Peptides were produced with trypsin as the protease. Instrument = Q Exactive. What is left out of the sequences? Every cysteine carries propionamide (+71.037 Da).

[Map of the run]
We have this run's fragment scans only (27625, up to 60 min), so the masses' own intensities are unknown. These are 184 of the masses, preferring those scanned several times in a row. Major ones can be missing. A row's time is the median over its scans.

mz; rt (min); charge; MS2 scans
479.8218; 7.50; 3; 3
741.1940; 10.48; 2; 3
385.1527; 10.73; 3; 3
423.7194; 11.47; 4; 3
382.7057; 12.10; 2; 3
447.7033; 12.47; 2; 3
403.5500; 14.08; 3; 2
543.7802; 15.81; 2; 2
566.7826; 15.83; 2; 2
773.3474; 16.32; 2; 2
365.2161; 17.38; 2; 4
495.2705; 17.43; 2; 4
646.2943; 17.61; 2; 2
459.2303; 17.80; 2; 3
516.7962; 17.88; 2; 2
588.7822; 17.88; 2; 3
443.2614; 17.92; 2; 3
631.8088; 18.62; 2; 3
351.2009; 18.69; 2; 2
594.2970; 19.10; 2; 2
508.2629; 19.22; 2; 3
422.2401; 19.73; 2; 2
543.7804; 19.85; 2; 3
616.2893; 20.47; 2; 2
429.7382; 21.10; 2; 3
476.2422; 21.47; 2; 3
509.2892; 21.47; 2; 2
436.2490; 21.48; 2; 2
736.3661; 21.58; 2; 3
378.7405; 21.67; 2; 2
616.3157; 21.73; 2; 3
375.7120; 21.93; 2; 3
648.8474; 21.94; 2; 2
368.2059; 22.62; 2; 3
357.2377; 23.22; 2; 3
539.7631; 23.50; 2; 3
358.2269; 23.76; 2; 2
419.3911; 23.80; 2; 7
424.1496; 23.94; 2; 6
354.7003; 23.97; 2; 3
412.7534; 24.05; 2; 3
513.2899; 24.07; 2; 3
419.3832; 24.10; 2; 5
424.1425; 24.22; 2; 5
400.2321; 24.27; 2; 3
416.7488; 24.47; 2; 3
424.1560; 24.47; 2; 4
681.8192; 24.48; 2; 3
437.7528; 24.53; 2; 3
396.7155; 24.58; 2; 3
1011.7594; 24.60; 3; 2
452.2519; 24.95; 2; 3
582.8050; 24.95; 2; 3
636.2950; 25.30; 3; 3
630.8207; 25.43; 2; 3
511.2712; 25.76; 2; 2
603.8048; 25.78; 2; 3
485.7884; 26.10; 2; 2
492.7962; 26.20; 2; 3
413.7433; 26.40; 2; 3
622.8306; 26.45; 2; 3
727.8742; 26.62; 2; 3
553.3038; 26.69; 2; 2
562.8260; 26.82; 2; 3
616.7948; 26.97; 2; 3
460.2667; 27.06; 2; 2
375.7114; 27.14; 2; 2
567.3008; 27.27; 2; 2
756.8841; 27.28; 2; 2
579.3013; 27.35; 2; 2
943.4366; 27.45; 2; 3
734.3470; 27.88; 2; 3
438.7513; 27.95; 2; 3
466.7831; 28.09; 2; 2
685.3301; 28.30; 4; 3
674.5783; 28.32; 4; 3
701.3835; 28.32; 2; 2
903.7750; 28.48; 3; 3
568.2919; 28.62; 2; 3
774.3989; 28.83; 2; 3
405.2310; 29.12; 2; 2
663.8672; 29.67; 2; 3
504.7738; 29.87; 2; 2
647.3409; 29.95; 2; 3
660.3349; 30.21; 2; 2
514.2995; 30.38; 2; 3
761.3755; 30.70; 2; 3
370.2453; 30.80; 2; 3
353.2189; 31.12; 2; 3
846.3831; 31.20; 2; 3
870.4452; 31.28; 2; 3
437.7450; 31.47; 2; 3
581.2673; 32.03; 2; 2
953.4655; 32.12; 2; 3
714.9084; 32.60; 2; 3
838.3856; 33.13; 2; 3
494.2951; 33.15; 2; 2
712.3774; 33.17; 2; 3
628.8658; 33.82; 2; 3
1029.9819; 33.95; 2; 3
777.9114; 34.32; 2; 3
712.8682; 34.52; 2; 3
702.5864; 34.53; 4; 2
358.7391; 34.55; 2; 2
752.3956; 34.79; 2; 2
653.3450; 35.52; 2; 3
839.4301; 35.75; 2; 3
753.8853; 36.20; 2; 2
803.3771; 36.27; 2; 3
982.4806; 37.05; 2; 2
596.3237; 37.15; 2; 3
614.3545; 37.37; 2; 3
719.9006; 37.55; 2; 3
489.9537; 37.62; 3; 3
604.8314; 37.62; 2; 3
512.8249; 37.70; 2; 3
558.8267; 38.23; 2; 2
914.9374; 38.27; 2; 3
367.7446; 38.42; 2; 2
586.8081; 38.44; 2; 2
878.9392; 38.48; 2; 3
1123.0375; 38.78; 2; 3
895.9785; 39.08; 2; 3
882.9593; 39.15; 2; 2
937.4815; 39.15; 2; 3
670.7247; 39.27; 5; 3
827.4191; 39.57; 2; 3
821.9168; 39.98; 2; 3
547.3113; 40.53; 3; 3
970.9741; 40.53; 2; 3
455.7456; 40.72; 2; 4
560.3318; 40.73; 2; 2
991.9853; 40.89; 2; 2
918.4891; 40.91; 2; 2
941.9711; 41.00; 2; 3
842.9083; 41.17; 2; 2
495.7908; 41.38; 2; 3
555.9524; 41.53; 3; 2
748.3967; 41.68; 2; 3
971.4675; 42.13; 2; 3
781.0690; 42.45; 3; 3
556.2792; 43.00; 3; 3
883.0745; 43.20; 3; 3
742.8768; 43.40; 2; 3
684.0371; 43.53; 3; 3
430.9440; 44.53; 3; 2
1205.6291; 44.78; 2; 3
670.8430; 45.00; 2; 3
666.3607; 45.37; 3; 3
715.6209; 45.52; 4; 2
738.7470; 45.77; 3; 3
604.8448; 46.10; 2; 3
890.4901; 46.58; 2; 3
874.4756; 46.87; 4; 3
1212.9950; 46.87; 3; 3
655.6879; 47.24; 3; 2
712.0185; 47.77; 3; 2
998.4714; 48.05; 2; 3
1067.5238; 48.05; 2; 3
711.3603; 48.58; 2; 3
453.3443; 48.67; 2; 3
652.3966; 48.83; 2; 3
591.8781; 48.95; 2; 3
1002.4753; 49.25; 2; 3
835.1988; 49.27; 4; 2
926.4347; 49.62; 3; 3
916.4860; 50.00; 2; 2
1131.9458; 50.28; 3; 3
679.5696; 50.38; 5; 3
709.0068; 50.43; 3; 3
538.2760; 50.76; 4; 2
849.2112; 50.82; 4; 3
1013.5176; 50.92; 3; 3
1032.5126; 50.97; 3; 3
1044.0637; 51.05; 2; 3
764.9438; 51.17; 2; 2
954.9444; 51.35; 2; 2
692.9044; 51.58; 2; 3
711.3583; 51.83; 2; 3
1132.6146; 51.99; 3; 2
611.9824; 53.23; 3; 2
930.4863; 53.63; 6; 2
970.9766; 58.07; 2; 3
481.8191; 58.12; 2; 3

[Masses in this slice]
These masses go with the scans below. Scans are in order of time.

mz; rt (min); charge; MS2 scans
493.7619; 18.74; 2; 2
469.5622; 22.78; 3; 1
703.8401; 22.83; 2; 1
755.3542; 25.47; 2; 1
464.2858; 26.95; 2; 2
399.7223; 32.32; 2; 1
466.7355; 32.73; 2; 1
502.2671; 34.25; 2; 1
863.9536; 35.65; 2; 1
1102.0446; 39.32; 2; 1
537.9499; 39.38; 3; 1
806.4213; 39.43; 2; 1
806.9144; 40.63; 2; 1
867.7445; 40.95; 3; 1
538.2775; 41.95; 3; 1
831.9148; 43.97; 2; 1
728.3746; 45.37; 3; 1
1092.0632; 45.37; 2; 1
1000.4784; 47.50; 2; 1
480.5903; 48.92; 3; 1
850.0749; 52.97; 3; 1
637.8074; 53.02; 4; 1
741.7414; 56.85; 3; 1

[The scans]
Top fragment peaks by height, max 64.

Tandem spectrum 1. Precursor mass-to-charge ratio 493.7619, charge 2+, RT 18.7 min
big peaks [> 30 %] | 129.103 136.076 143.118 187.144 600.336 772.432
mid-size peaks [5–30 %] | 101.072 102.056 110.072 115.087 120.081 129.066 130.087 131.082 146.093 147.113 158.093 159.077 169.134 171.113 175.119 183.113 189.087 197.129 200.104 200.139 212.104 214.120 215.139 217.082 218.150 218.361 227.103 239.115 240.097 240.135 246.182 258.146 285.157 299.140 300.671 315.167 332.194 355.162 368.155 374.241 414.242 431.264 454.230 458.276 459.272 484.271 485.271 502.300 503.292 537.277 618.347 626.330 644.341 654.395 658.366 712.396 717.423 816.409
Match: GISEPEQVK
Match confidence: high
Assigned peaks:
- 143.118: a2
- 600.336: y5
- 129.103: y1-H2O
- 816.409: y7
- 147.113: y1
- 171.113: b2
- 101.072: immonium Q
- 355.162: PEQ internal
- 130.087: y1-NH3
- 300.671: y5 2+
- 454.230: PEQV internal
- 240.135: b3-H2O
- 485.271: y4-H2O
- 246.182: y2
- 102.056: immonium E
- 503.292: y4
- 374.241: y3
- 258.146: b3

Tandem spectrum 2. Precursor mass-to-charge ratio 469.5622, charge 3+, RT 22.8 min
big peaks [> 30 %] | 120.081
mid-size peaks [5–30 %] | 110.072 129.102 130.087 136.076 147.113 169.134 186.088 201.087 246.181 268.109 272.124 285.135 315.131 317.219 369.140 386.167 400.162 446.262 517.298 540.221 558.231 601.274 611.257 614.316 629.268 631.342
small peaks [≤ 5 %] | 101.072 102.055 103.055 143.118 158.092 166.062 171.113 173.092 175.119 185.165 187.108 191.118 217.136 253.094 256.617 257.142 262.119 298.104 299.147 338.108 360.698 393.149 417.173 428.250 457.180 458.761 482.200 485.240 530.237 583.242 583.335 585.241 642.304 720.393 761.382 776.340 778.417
Match: FHDGTAFNAEAVK
Match confidence: high
Assigned peaks:
- 120.081: immonium F
- 629.268: b6
- 631.342: y6
- 147.113: y1
- 285.135: b2
- 110.072: immonium H
- 517.298: y5
- 611.257: b6-H2O
- 317.219: y3
- 540.221: b5-H2O
- 246.181: y2
- 614.316: y6-NH3
- 129.102: y1-H2O
- 386.167: NAEA internal
- 130.087: y1-NH3
- 201.087: AE internal
- 272.124: AEA internal
- 446.262: y4
- 186.088: NA internal
- 558.231: b5
- 601.274: a6
- 400.162: b3
- 315.131: NAE internal
- 253.094: HD internal
- 143.118: AV-CO internal
- 262.119: FN internal
- 776.340: b7
- 102.055: immonium E
- 428.250: y4-H2O
- 761.382: y7-NH3
- 173.092: TA internal
- 778.417: y7
- 257.142: a2
- 158.092: NA-CO internal
- 171.113: AV internal
- 457.180: b4
- 530.237: a5

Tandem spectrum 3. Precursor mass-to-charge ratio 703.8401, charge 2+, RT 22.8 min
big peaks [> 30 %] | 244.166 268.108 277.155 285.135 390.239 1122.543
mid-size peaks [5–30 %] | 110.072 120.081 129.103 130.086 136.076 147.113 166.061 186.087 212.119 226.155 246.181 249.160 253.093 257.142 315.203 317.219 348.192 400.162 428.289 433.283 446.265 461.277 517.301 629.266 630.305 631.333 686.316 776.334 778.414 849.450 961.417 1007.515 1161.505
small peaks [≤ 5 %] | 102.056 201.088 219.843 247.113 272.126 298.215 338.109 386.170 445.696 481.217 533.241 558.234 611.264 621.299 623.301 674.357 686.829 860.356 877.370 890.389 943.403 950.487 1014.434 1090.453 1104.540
Same neutral mass as scan 2, at another charge and at about the same time. Recurring here: that scan's b7, y1, y2, y3, y4, y5, y6 and y7.
Match: FHDGTAFNAEAVK
Match confidence: high
Assigned peaks:
- 285.135: b2
- 1122.543: y11
- 110.072: immonium H
- 147.113: y1
- 630.305: y12 2+
- 257.142: a2
- 1007.515: y10
- 400.162: b3
- 129.103: y1-H2O
- 130.086: y1-NH3
- 253.093: HD internal
- 317.219: y3
- 246.181: y2
- 120.081: immonium F
- 629.266: b6
- 1161.505: b11
- 849.450: y8
- 631.333: y6
- 446.265: y4
- 186.087: NA internal
- 778.414: y7
- 961.417: b9
- 776.334: b7
- 517.301: y5
- 1090.453: b10
- 621.299: y12-H2O 2+
- 950.487: y9
- 890.389: b8
- 445.696: b8 2+
- 481.217: b9 2+
- 943.403: b9-H2O
- 1104.540: y11-H2O
- 201.088: AE internal
- 386.170: NAEA internal
- 272.126: AEA internal
- 558.234: b5
- 102.056: immonium E
- 611.264: b6-H2O

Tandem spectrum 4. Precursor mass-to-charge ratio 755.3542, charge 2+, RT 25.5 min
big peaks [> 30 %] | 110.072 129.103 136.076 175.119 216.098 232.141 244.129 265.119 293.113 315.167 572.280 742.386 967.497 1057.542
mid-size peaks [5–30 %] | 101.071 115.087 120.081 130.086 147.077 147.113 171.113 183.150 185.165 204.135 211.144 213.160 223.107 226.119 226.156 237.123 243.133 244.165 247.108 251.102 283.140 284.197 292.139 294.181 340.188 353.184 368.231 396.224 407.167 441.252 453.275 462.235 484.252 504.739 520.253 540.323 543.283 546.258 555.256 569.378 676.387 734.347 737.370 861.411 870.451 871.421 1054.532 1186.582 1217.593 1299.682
Match: EYYSPQGIPQDGR
Match confidence: high
Assigned peaks:
- 572.280: y5
- 136.076: immonium Y
- 967.497: y9
- 265.119: a2
- 175.119: y1
- 232.141: y2
- 293.113: b2
- 742.386: y7
- 226.119: PQ internal
- 484.252: y9 2+
- 1054.532: y10
- 211.144: IP internal
- 283.140: PQG internal
- 183.150: IP-CO internal
- 555.256: y5-NH3
- 251.102: YS internal
- 1217.593: y11
- 396.224: PQGI internal
- 101.071: immonium Q
- 870.451: y8
- 223.107: YS-CO internal
- 171.113: GI internal

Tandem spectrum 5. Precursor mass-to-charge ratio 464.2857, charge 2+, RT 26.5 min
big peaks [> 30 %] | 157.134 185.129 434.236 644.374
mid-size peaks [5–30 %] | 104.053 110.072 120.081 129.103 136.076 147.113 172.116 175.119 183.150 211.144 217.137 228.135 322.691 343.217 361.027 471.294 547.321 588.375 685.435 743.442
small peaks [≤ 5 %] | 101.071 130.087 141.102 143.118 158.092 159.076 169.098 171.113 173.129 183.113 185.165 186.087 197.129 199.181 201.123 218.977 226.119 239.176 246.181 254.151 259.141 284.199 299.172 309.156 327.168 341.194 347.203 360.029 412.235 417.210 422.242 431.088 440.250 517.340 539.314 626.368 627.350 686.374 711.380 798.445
Match: ALVPISATR
Match confidence: high
Assigned peaks:
- 644.374: y6
- 185.129: b2
- 434.236: y4
- 157.134: a2
- 322.691: y6 2+
- 183.150: PI-CO internal
- 547.321: y5
- 175.119: y1
- 743.442: y7
- 211.144: PI internal
- 183.113: IS-H2O internal
- 627.350: y6-NH3
- 173.129: IS-CO internal
- 201.123: IS internal
- 626.368: y6-H2O
- 284.199: b3
- 259.141: y2-NH3
- 197.129: VP internal
- 158.092: y1-NH3
- 347.203: y3
- 417.210: y4-NH3
- 159.076: SA internal

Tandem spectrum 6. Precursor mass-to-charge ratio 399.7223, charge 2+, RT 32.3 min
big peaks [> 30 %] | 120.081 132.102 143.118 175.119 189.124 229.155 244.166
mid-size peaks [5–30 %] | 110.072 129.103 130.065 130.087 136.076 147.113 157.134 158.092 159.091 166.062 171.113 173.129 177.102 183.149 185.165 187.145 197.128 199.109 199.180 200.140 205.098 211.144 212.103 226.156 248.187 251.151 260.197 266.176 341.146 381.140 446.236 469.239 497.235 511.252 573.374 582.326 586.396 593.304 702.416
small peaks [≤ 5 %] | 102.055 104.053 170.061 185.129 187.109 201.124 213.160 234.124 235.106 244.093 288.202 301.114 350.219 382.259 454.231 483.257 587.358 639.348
Match: LPNEGVGL
Match confidence: medium
Assigned peaks:
- 132.102: y1
- 189.124: y2
- 183.149: a2
- 511.252: b5
- 171.113: y2-H2O
- 211.144: b2
- 102.055: immonium E
- 483.257: a5
- 454.231: b4

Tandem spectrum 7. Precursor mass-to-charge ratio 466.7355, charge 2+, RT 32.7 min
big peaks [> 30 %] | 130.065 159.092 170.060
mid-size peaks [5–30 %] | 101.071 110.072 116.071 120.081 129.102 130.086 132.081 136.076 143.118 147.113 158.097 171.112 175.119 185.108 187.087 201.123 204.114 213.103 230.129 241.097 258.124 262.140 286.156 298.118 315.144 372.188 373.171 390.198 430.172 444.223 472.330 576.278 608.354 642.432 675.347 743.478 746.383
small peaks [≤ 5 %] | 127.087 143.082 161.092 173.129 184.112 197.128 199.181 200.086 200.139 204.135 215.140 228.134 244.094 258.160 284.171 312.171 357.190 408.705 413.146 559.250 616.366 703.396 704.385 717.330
Match: WAVWQDK
Match confidence: high
Assigned peaks:
- 159.092: immonium W
- 576.278: y4
- 746.383: y6
- 230.129: a2
- 675.347: y5
- 373.171: y3-NH3
- 258.124: b2
- 262.140: y2
- 129.102: y1-H2O
- 143.118: AV-CO internal
- 390.198: y3
- 147.113: y1
- 372.188: y3-H2O
- 315.144: WQ internal
- 130.086: y1-NH3
- 286.156: VW internal
- 171.112: AV internal
- 430.172: WQD internal
- 101.071: immonium Q
- 357.190: b3
- 559.250: y4-NH3
- 258.160: VW-CO internal
- 244.094: QD internal

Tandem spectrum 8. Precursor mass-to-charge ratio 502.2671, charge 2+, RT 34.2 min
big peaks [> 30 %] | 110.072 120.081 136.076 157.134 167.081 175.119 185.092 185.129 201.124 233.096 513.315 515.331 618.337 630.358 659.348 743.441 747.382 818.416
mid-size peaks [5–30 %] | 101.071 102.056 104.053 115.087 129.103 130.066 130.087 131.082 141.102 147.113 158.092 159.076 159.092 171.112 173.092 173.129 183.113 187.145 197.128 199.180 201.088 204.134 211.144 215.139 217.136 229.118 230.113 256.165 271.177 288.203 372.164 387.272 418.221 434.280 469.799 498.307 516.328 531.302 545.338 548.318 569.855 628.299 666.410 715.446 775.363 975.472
Match: EMLDQVLR
Match confidence: high
Assigned peaks:
- 175.119: y1
- 630.358: y5
- 743.441: y6
- 515.331: y4
- 233.096: a2
- 288.203: y2
- 102.056: a1
- 387.272: y3
- 158.092: y1-NH3
- 101.071: immonium Q
- 498.307: y4-NH3
- 104.053: immonium M
- 271.177: y2-NH3
Likely also present: ALAESLGWR (2+), giving b2 185.129, b3 256.165, y3 418.221, y4 531.302, y5 618.337, y6 747.382, y7 818.416

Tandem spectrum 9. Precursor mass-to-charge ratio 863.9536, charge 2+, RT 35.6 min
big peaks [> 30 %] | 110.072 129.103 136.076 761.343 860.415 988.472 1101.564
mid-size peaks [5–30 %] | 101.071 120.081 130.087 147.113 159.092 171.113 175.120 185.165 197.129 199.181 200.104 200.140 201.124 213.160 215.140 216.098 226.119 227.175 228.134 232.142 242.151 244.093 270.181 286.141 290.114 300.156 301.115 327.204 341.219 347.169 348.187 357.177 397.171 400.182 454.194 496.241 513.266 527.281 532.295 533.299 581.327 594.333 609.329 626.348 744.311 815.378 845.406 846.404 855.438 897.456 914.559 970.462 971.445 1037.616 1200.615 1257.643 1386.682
Match: LLNEGVIQVPTTDDGR
Match confidence: high
Assigned peaks:
- 761.343: y7
- 1101.564: y10
- 860.415: y8
- 988.472: y9
- 232.142: y2
- 175.120: y1
- 1257.643: y12
- 244.093: NE internal
- 199.181: a2
- 227.175: b2
- 400.182: NEGV internal
- 971.445: y9-NH3
- 301.115: NEG internal
- 228.134: LN internal
- 609.329: b6-NH3
- 347.169: y3
- 341.219: b3
- 855.438: precursor-NH3 2+
- 101.071: immonium Q
- 1200.615: y11
- 242.151: IQ internal
- 197.129: VP internal
- 626.348: b6
- 300.156: PTT internal
- 744.311: y7-NH3
- 970.462: y9-H2O
- 1386.682: y13
- 213.160: VI internal
- 185.165: VI-CO internal
- 286.141: EGV internal
- 527.281: b5
- 357.177: LNE internal
- 200.140: LN-CO internal
- 270.181: GVI internal
- 216.098: NE-CO internal

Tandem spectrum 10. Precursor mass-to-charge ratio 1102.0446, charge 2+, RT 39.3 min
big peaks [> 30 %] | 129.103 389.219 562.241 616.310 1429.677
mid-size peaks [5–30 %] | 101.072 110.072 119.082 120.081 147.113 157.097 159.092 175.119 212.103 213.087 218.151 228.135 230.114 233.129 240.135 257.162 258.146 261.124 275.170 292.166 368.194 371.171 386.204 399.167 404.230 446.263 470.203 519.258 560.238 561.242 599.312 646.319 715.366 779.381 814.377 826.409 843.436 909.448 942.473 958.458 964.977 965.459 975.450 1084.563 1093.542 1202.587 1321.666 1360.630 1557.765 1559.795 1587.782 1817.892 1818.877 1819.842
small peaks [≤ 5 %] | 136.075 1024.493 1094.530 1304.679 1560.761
Match: GVTQPYKPSTWDQVPDWAK
Match confidence: high
Assigned peaks:
- 616.310: y5
- 389.219: PYK internal
- 129.103: a2
- 1429.677: y12
- 404.230: y3
- 230.114: TQ internal
- 261.124: PY internal
- 399.167: PDW internal
- 157.097: b2
- 1587.782: b14
- 233.129: PY-CO internal
- 470.203: PDWA internal
- 292.166: YK internal
- 909.448: y15 2+
- 213.087: PD internal
- 159.092: immonium W
- 147.113: y1
- 843.436: y7
- 258.146: b3
- 1817.892: y15
- 218.151: y2
- 240.135: b3-H2O
- 101.072: immonium Q
- 368.194: b4-H2O
- 1559.795: a14
- 228.135: QV internal
- 1093.542: precursor-NH3 2+
- 779.381: y13 2+
- 386.204: b4
- 826.409: y7-NH3
- 958.458: y8
- 1557.765: y13
- 212.103: TQ-H2O internal
- 646.319: b6
- 519.258: y4
- 136.075: immonium Y

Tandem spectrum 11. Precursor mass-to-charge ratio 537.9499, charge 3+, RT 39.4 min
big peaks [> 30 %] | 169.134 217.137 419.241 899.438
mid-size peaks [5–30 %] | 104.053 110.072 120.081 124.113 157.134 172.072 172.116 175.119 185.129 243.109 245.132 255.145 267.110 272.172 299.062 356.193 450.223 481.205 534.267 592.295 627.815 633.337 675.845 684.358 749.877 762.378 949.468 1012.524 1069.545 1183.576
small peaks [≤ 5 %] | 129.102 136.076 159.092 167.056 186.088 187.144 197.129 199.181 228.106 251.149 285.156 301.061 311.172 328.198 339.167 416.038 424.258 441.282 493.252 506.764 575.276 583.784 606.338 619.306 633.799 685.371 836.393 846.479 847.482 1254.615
Match: LMLANGLHEVDFPR
Match confidence: high
Assigned peaks:
- 217.137: a2
- 419.241: y3
- 899.438: y7
- 762.378: y6
- 450.223: y7 2+
- 245.132: b2
- 633.337: y5
- 110.072: immonium H
- 684.358: y12 2+
- 627.815: y11 2+
- 175.119: y1
- 592.295: y10 2+
- 272.172: y2
- 1069.545: y9
- 243.109: ANG internal
- 534.267: y4
- 255.145: y2-NH3
- 356.193: LANG internal
- 120.081: immonium F
- 157.134: LA-CO internal
- 104.053: immonium M
- 185.129: LA internal
- 481.205: HEVD internal
- 675.845: y12-NH3 2+
- 1012.524: y8
- 1183.576: y10
- 172.072: NG internal
- 267.110: HE internal
- 749.877: y13 2+
- 583.784: y10-NH3 2+
- 285.156: NGL internal
- 619.306: y11-NH3 2+
- 1254.615: y11
- 186.088: AN internal
- 251.149: LH internal
- 506.764: y8 2+

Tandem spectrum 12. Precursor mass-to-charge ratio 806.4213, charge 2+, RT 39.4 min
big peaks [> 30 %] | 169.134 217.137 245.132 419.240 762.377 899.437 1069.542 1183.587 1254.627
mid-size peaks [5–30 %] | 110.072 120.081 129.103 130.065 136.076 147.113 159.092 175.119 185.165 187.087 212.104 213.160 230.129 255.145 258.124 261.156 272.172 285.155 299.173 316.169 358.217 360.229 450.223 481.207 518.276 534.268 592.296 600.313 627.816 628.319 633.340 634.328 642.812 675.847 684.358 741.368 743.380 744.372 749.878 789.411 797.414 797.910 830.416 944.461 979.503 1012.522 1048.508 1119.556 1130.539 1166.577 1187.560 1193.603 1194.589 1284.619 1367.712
The same neutral mass as scan 11, in a different charge state and at about the same time. Recurring here: scan 11's y8, y9, y10, y10 2+, y11, y11 2+, y12 2+ and y13 2+.
Match: LMLANGLHEVDFPR
Match confidence: high
Assigned peaks:
- 419.240: y3
- 245.132: b2
- 899.437: y7
- 217.137: a2
- 1183.587: y10
- 1069.542: y9
- 1254.627: y11
- 762.377: y6
- 684.358: y12 2+
- 272.172: y2
- 592.296: y10 2+
- 1367.712: y12
- 358.217: b3
- 120.081: immonium F
- 175.119: y1
- 633.340: y5
- 110.072: immonium H
- 1193.603: b11
- 450.223: y7 2+
- 628.319: y11 2+ iso1
- 534.268: y4
- 627.816: y11 2+
- 1012.522: y8
- 797.910: precursor-NH3 2+
- 749.878: y13 2+
- 255.145: y2-NH3
- 299.173: LAN internal
- 675.847: y12-NH3 2+
- 600.313: b6
- 316.169: MLA internal
- 285.155: NGL internal
- 481.207: HEVD internal
- 797.414: precursor-H2O 2+
- 741.368: y13-NH3 2+
- 744.372: y6-H2O
- 979.503: b9

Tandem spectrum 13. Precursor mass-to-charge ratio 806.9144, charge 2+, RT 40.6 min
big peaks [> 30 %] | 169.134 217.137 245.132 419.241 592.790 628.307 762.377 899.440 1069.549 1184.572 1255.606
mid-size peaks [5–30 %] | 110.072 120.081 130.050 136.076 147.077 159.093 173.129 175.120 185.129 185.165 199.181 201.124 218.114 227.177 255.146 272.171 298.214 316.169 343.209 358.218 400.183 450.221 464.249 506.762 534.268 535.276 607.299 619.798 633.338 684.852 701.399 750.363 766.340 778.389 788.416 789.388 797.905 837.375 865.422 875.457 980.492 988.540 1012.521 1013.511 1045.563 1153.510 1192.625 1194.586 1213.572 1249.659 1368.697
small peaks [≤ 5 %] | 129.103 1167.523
Compared with scan 12, the neutral mass is about 0.99 Da heavier. The peaks in common include scan 12's y3, y4, y5, y6, y7, y7 2+, y8 and y9. Shifted by that mass, divided by the ion's charge: scan 12's b9 to 980.492, b11 to 1194.586, y10 to 1184.572, y10 2+ to 592.790, y11 to 1255.606.
Match: LMLAN[Deamidated]GLHEVDFPR
Match confidence: high
Assigned peaks:
- 245.132: b2
- 217.137: a2
- 419.241: y3
- 1184.572: y10
- 1255.606: y11
- 592.790: y10 2+
- 1069.549: y9
- 628.307: y11 2+
- 899.440: y7
- 762.377: y6
- 535.276: y9 2+
- 1368.697: y12
- 358.218: b3
- 684.852: y12 2+
- 175.120: y1
- 450.221: y7 2+
- 633.338: y5
- 272.171: y2
- 1012.521: y8
- 120.081: immonium F
- 110.072: immonium H
- 750.363: y13 2+
- 534.268: y4
- 316.169: MLA internal
- 797.905: precursor-H2O 2+
- 185.129: LA internal
- 1194.586: b11
- 255.146: y2-NH3
- 619.798: y11-NH3 2+
- 980.492: b9
- 506.762: y8 2+

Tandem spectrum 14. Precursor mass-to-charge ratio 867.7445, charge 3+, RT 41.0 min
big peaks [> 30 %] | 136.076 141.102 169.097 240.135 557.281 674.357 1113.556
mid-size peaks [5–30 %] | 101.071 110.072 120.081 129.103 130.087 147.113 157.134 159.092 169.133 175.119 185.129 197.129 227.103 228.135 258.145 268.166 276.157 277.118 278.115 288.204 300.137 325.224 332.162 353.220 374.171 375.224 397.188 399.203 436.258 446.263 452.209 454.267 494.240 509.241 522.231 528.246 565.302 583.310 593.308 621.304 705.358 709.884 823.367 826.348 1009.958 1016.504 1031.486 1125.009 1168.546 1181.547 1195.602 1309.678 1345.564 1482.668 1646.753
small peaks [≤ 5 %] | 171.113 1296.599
Match: PAALTEPEFYWQHNQDPMAVEK
Match confidence: high
Assigned peaks:
- 240.135: b3
- 169.097: b2
- 674.357: y6
- 136.076: immonium Y
- 141.102: a2
- 1009.958: y16 2+
- 120.081: immonium F
- 325.224: a4
- 258.145: y2-H2O
- 147.113: y1
- 129.103: y1-H2O
- 353.220: b4
- 446.263: y4
- 1168.546: y10
- 276.157: y2
- 375.224: y3
- 227.103: EP internal
- 110.072: immonium H
- 374.171: PEF internal
- 159.092: immonium W
- 1031.486: y9
- 130.087: y1-NH3
- 583.310: b6
- 436.258: b5-H2O
- 300.137: PMA internal
- 565.302: b6-H2O
- 1125.009: y18 2+
- 277.118: EF internal
- 185.129: AL internal
- 157.134: AL-CO internal
- 1181.547: y19 2+
- 528.246: PMAVE internal
- 454.267: b5
- 101.071: immonium Q
- 171.113: AV internal
- 1296.599: y11

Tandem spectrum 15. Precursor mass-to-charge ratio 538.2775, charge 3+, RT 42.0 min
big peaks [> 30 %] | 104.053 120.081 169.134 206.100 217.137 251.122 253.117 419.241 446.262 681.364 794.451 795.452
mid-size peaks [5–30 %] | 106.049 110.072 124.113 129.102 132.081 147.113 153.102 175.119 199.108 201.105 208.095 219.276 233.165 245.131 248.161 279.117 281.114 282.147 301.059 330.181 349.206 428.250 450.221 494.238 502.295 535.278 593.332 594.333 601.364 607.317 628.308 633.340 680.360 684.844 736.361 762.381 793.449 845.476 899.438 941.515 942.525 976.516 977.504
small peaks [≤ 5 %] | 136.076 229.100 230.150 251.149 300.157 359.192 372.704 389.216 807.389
The same neutral mass as scan 13, in a different charge state. Recurring here: scan 13's y3, y5, y6, y7, y7 2+, y9 2+, y11 2+ and y12 2+.
Match: LMLAN[Deamidated]GLHEVDFPR
Match confidence: high
Assigned peaks:
- 120.081: immonium F
- 104.053: immonium M
- 217.137: a2
- 419.241: y3
- 762.381: y6
- 450.221: y7 2+
- 899.438: y7
- 110.072: immonium H
- 245.131: b2
- 175.119: y1
- 684.844: y12 2+
- 628.308: y11 2+
- 633.340: y5
- 535.278: y9 2+
- 300.157: LAN[Deamidated] internal

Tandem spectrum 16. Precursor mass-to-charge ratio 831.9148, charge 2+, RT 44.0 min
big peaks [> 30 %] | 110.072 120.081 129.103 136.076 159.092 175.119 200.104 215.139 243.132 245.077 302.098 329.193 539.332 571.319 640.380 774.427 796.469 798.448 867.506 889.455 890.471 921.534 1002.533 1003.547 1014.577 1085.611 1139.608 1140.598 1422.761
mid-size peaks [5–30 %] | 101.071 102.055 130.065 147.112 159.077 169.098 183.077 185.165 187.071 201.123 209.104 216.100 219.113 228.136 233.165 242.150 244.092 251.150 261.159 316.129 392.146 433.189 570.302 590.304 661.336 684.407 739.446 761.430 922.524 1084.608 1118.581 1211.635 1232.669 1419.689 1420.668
Match: GEDEFAFAGVTPLPGR
Match confidence: high
Assigned peaks:
- 796.469: y8
- 1085.611: y11
- 120.081: immonium F
- 1014.577: y10
- 867.506: y9
- 175.119: y1
- 640.380: y6
- 539.332: y5
- 329.193: y3
- 302.098: b3
- 187.071: b2
- 102.055: immonium E
- 392.146: DEF internal
- 1232.669: y12
- 739.446: y7
- 159.077: a2
- 228.136: AGV internal

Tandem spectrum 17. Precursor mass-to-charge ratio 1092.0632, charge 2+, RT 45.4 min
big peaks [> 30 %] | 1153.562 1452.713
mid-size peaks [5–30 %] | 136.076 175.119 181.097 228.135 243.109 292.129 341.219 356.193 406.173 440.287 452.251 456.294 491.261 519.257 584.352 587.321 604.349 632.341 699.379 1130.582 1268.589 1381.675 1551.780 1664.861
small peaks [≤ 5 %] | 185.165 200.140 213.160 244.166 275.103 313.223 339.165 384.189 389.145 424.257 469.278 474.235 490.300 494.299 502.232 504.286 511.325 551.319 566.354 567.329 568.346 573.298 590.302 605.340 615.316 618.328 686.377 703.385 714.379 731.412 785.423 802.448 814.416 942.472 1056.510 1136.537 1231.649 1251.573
Match: YQNLLVAIDPNQDDQPALR
Match confidence: fairly high
Competing matches: YQNILVAIDPNQDDQPALR - very low
I/L variants: identical fragment masses.
Assigned peaks for the leading candidate:
- 1153.562: y10
- 1452.713: y13
- 1268.589: y11
- 292.129: b2
- 584.352: y5
- 406.173: b3
- 1551.780: y14
- 1381.675: y12
- 519.257: b4
- 136.076: immonium Y
- 341.219: NLL internal
- 456.294: y4
- 699.379: y6
- 228.135: NL internal
- 491.261: a4
- 632.341: b5
- 1664.861: y15
- 356.193: QNL internal
- 243.109: QN internal
- 175.119: y1
- 604.349: a5
- 440.287: NLLV internal
- 200.140: NL-CO internal
- 615.316: b5-NH3
- 469.278: QNLL internal
- 731.412: b6
- 1136.537: y10-NH3
- 802.448: b7
- 714.379: b6-NH3
- 275.103: b2-NH3
- 213.160: LV internal
- 567.329: y5-NH3
- 389.145: b3-NH3
- 185.165: LV-CO internal
- 785.423: b7-NH3
- 502.232: b4-NH3
- 1251.573: y11-NH3
- 1056.510: y9
- 942.472: y8

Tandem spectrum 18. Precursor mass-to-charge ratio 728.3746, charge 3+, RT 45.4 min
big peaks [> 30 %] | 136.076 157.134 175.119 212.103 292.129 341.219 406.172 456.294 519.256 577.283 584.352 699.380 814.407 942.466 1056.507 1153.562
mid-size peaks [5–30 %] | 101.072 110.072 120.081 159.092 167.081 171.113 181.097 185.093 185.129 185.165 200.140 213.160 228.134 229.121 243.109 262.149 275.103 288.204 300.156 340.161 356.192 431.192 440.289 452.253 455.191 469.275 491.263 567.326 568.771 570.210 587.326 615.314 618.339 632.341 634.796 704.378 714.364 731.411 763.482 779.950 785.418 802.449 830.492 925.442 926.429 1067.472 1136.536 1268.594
The same neutral mass as scan 17, at another charge and at about the same time. Recurring here: scan 17's y1, y4, y5, y6, y8, y9, y10 and y11.
Match: YQNLLVAIDPNQDDQPALR
Match confidence: fairly high
Competing matches: YQNILVAIDPNQDDQPALR - very low
I/L variants: identical fragment masses.
Assigned peaks for the leading candidate:
- 456.294: y4
- 1153.562: y10
- 814.407: y7
- 584.352: y5
- 577.283: y10 2+
- 136.076: immonium Y
- 699.380: y6
- 942.466: y8
- 292.129: b2
- 175.119: y1
- 406.172: b3
- 212.103: PN internal
- 341.219: NLL internal
- 1056.507: y9
- 519.256: b4
- 157.134: AI-CO internal
- 185.129: AI internal
- 228.134: NL internal
- 632.341: b5
- 340.161: PNQ internal
- 1136.536: y10-NH3
- 1268.594: y11
- 243.109: QN internal
- 731.411: b6
- 568.771: y10-NH3 2+
- 185.165: LV-CO internal
- 802.449: b7
- 356.192: QNL internal
- 925.442: y8-NH3
- 455.191: DPNQ internal
- 200.140: NL-CO internal
- 300.156: AID internal
- 213.160: LV internal
- 634.796: y11 2+
- 171.113: VA internal
- 567.326: y5-NH3
- 101.072: immonium Q
- 491.263: a4
- 440.289: NLLV internal
- 288.204: y2
- 229.121: ID internal
- 615.314: b5-NH3
- 785.418: b7-NH3
- 469.275: QNLL internal
- 275.103: b2-NH3

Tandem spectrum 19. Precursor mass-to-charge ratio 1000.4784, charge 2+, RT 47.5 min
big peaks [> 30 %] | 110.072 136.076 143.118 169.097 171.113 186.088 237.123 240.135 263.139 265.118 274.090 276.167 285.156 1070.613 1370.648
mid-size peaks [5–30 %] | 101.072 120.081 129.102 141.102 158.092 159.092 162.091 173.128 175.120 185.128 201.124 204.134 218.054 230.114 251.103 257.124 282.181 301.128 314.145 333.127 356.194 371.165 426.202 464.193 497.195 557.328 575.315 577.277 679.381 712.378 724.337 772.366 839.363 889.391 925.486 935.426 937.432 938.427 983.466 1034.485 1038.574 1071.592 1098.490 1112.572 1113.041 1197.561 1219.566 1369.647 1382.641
Match: AVNAGQVDSGVIYHYYPF
Match confidence: low
Assigned peaks:
- 263.139: y2
- 136.076: immonium Y
- 285.156: b3
- 171.113: b2
- 110.072: immonium H
- 143.118: a2
- 464.193: YHY internal
- 120.081: immonium F
- 356.194: b4
- 101.072: immonium Q
- 257.124: AGQ internal
- 371.165: NAGQ internal
- 426.202: y3
- 577.277: IYHY internal
- 889.391: y6

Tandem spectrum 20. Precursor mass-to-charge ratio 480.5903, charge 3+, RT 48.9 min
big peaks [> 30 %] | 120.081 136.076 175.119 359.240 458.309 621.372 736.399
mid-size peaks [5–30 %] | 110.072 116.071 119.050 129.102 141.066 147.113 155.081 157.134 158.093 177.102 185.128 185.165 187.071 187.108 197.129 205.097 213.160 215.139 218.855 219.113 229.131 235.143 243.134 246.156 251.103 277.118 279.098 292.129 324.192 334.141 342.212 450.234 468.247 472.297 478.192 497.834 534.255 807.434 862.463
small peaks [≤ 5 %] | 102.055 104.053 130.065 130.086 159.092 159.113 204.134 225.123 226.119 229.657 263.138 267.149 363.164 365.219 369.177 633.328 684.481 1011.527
Match: ELVSGFADYVLAR
Match confidence: high
Assigned peaks:
- 120.081: immonium F
- 136.076: immonium Y
- 359.240: y3
- 458.309: y4
- 175.119: y1
- 621.372: y5
- 736.399: y6
- 215.139: a2
- 246.156: y2
- 243.134: b2
- 807.434: y7
- 251.103: DY-CO internal
- 229.131: y2-NH3
- 324.192: b3-H2O
- 292.129: SGF internal
- 235.143: YV-CO internal
- 342.212: y3-NH3
- 158.093: y1-NH3
- 185.165: LV-CO internal
- 205.097: GF internal
- 157.134: LA-CO internal
- 177.102: GF-CO internal
- 187.108: VS internal
- 187.071: AD internal
- 213.160: LV internal
- 334.141: FAD internal
- 468.247: b5-H2O
- 185.128: LA internal
- 279.098: DY internal
- 219.113: FA internal
- 263.138: YV internal
- 633.328: b6
- 102.055: a1
- 363.164: SGFA internal
- 1011.527: y9
- 159.113: VS-CO internal
- 225.123: b2-H2O
- 229.657: y4 2+

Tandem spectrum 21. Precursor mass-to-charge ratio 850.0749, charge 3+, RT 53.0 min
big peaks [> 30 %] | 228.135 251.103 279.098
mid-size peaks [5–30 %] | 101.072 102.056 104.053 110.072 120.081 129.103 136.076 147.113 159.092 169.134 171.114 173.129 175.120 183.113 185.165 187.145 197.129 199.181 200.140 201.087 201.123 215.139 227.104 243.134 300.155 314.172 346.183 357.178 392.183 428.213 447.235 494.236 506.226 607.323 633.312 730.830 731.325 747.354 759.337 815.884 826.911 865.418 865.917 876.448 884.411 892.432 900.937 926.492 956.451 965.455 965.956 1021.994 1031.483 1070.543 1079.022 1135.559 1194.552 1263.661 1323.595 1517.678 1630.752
Match: DYLNIEAVIGHEYFHNWTGNR
Match confidence: high
Assigned peaks:
- 251.103: a2
- 279.098: b2
- 228.135: LN internal
- 965.956: y16 2+ iso1
- 136.076: immonium Y
- 120.081: immonium F
- 965.455: y16 2+
- 110.072: immonium H
- 759.337: y12 2+
- 815.884: y13 2+
- 900.937: y15 2+
- 747.354: y6
- 1194.552: y9
- 1517.678: y12
- 392.183: b3
- 200.140: LN-CO internal
- 884.411: y7
- 175.120: y1
- 1079.022: y18 2+
- 1323.595: y10
- 1031.483: y8
- 506.226: b4
- 865.917: y14 2+ iso1
- 731.325: b6-NH3
- 633.312: y5
- 730.830: y11 2+
- 201.087: EA internal
- 1021.994: y17 2+
- 159.092: immonium W
- 1070.543: b10-H2O
- 300.155: EAV internal
- 215.139: IE-CO internal
- 428.213: NIEA internal
- 865.418: y14 2+
- 956.451: y16-H2O 2+
- 243.134: IE internal
- 447.235: y4
- 892.432: b15-H2O 2+
- 357.178: NIE internal
- 1630.752: y13
- 102.056: immonium E
- 346.183: y3
- 171.114: AV internal
- 314.172: IEA internal
- 1135.559: y19 2+

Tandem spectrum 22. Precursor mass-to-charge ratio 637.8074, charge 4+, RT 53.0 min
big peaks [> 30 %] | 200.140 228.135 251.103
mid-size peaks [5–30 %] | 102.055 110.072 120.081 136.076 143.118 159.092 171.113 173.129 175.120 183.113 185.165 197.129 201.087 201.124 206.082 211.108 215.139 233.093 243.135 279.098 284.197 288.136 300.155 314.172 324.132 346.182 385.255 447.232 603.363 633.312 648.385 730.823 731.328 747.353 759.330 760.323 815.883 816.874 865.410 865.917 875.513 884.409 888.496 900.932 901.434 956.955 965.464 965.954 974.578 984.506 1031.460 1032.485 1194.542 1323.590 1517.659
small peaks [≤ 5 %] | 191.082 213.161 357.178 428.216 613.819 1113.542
Same neutral mass as scan 21, at another charge and at about the same time. The peaks in common include scan 21's y10, y11 2+, y12, y12 2+, y13 2+, y14 2+, y15 2+ and y16 2+.
Match: DYLNIEAVIGHEYFHNWTGNR
Match confidence: high
Assigned peaks:
- 251.103: a2
- 200.140: LN-CO internal
- 228.135: LN internal
- 136.076: immonium Y
- 279.098: b2
- 759.330: y12 2+
- 110.072: immonium H
- 747.353: y6
- 815.883: y13 2+
- 901.434: b15 2+
- 201.087: EA internal
- 965.464: y16 2+
- 884.409: y7
- 731.328: b6-NH3
- 175.120: y1
- 159.092: immonium W
- 120.081: immonium F
- 900.932: y15 2+
- 865.917: y14 2+ iso1
- 171.113: AV internal
- 1194.542: y9
- 633.312: y5
- 730.823: y11 2+
- 284.197: AVI internal
- 1323.590: y10
- 143.118: AV-CO internal
- 447.232: y4
- 1031.460: y8
- 956.955: y16-NH3 2+
- 865.410: y14 2+
- 300.155: EAV internal
- 102.055: immonium E
- 346.182: y3
- 288.136: WT internal
- 185.165: VI-CO internal
- 324.132: GHE internal
- 1517.659: y12
- 213.161: VI internal
- 428.216: NIEA internal
- 357.178: NIE internal
Likely also present: ELAEMLLESFNNHPLR (3+), giving b2 243.135, b3 314.172, y3 385.255, y8 984.506, y9 1113.542

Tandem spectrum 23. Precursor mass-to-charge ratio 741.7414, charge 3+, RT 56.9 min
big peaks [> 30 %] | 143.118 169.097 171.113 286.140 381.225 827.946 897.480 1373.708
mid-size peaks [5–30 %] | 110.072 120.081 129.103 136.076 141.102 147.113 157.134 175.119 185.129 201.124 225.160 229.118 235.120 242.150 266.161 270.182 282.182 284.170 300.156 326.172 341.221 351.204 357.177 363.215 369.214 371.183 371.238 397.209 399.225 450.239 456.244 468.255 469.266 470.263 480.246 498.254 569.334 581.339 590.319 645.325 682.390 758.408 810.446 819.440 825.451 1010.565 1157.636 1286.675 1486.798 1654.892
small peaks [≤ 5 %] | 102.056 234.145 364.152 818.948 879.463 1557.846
Match: VAVADLPALSEFISQTLSPHK
Match confidence: high
Assigned peaks:
- 171.113: b2
- 143.118: a2
- 897.480: y8
- 381.225: y3
- 286.140: VAD internal
- 169.097: PA internal
- 827.946: y15 2+
- 1373.708: y12
- 120.081: immonium F
- 468.255: y4
- 270.182: b3
- 282.182: LPA internal
- 1157.636: y10
- 1010.565: y9
- 201.124: LS internal
- 682.390: y6
- 284.170: y2
- 1286.675: y11
- 357.177: AVAD internal
- 645.325: PALSEF internal
- 141.102: PA-CO internal
- 581.339: y5
- 1654.892: y15
- 235.120: PH internal
- 300.156: ADL internal
- 399.225: VADL internal
- 397.209: y7-NH3 2+
- 498.254: PALSE internal
- 1486.798: y13
- 229.118: DL internal
- 369.214: PALS internal
- 242.150: AVA internal
- 810.446: y7
- 456.244: b5
- 569.334: b6
- 147.113: y1
- 185.129: AL internal
- 450.239: y4-H2O
- 129.103: y1-H2O
- 819.440: y15-NH3 2+
- 110.072: immonium H
- 266.161: y2-H2O
- 157.134: AL-CO internal
- 341.221: b4
- 363.215: y3-H2O
- 326.172: DLP internal
- 818.948: y15-H2O 2+
- 1557.846: y14
- 102.056: immonium E
- 879.463: y8-H2O
- 364.152: SEF internal

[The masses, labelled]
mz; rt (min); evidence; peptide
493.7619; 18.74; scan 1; GISEPEQVK
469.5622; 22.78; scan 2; FHDGTAFNAEAVK
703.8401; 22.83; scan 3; FHDGTAFNAEAVK
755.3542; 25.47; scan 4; EYYSPQGIPQDGR
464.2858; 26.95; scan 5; ALVPISATR
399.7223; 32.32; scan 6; LPNEGVGL (uncertain)
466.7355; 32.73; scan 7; WAVWQDK
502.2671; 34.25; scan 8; EMLDQVLR
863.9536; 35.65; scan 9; LLNEGVIQVPTTDDGR
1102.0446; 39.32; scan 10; GVTQPYKPSTWDQVPDWAK
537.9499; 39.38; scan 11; LMLANGLHEVDFPR
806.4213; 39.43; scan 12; LMLANGLHEVDFPR
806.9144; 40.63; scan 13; LMLAN[Deamidated]GLHEVDFPR
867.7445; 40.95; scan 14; PAALTEPEFYWQHNQDPMAVEK
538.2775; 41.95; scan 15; LMLAN[Deamidated]GLHEVDFPR
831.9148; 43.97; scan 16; GEDEFAFAGVTPLPGR
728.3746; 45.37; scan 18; YQNLLVAIDPNQDDQPALR
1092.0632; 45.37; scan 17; YQNLLVAIDPNQDDQPALR
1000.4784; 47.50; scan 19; AVNAGQVDSGVIYHYYPF (uncertain)
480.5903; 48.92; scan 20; ELVSGFADYVLAR
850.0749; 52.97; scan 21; DYLNIEAVIGHEYFHNWTGNR
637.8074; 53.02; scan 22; DYLNIEAVIGHEYFHNWTGNR
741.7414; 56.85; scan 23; VAVADLPALSEFISQTLSPHK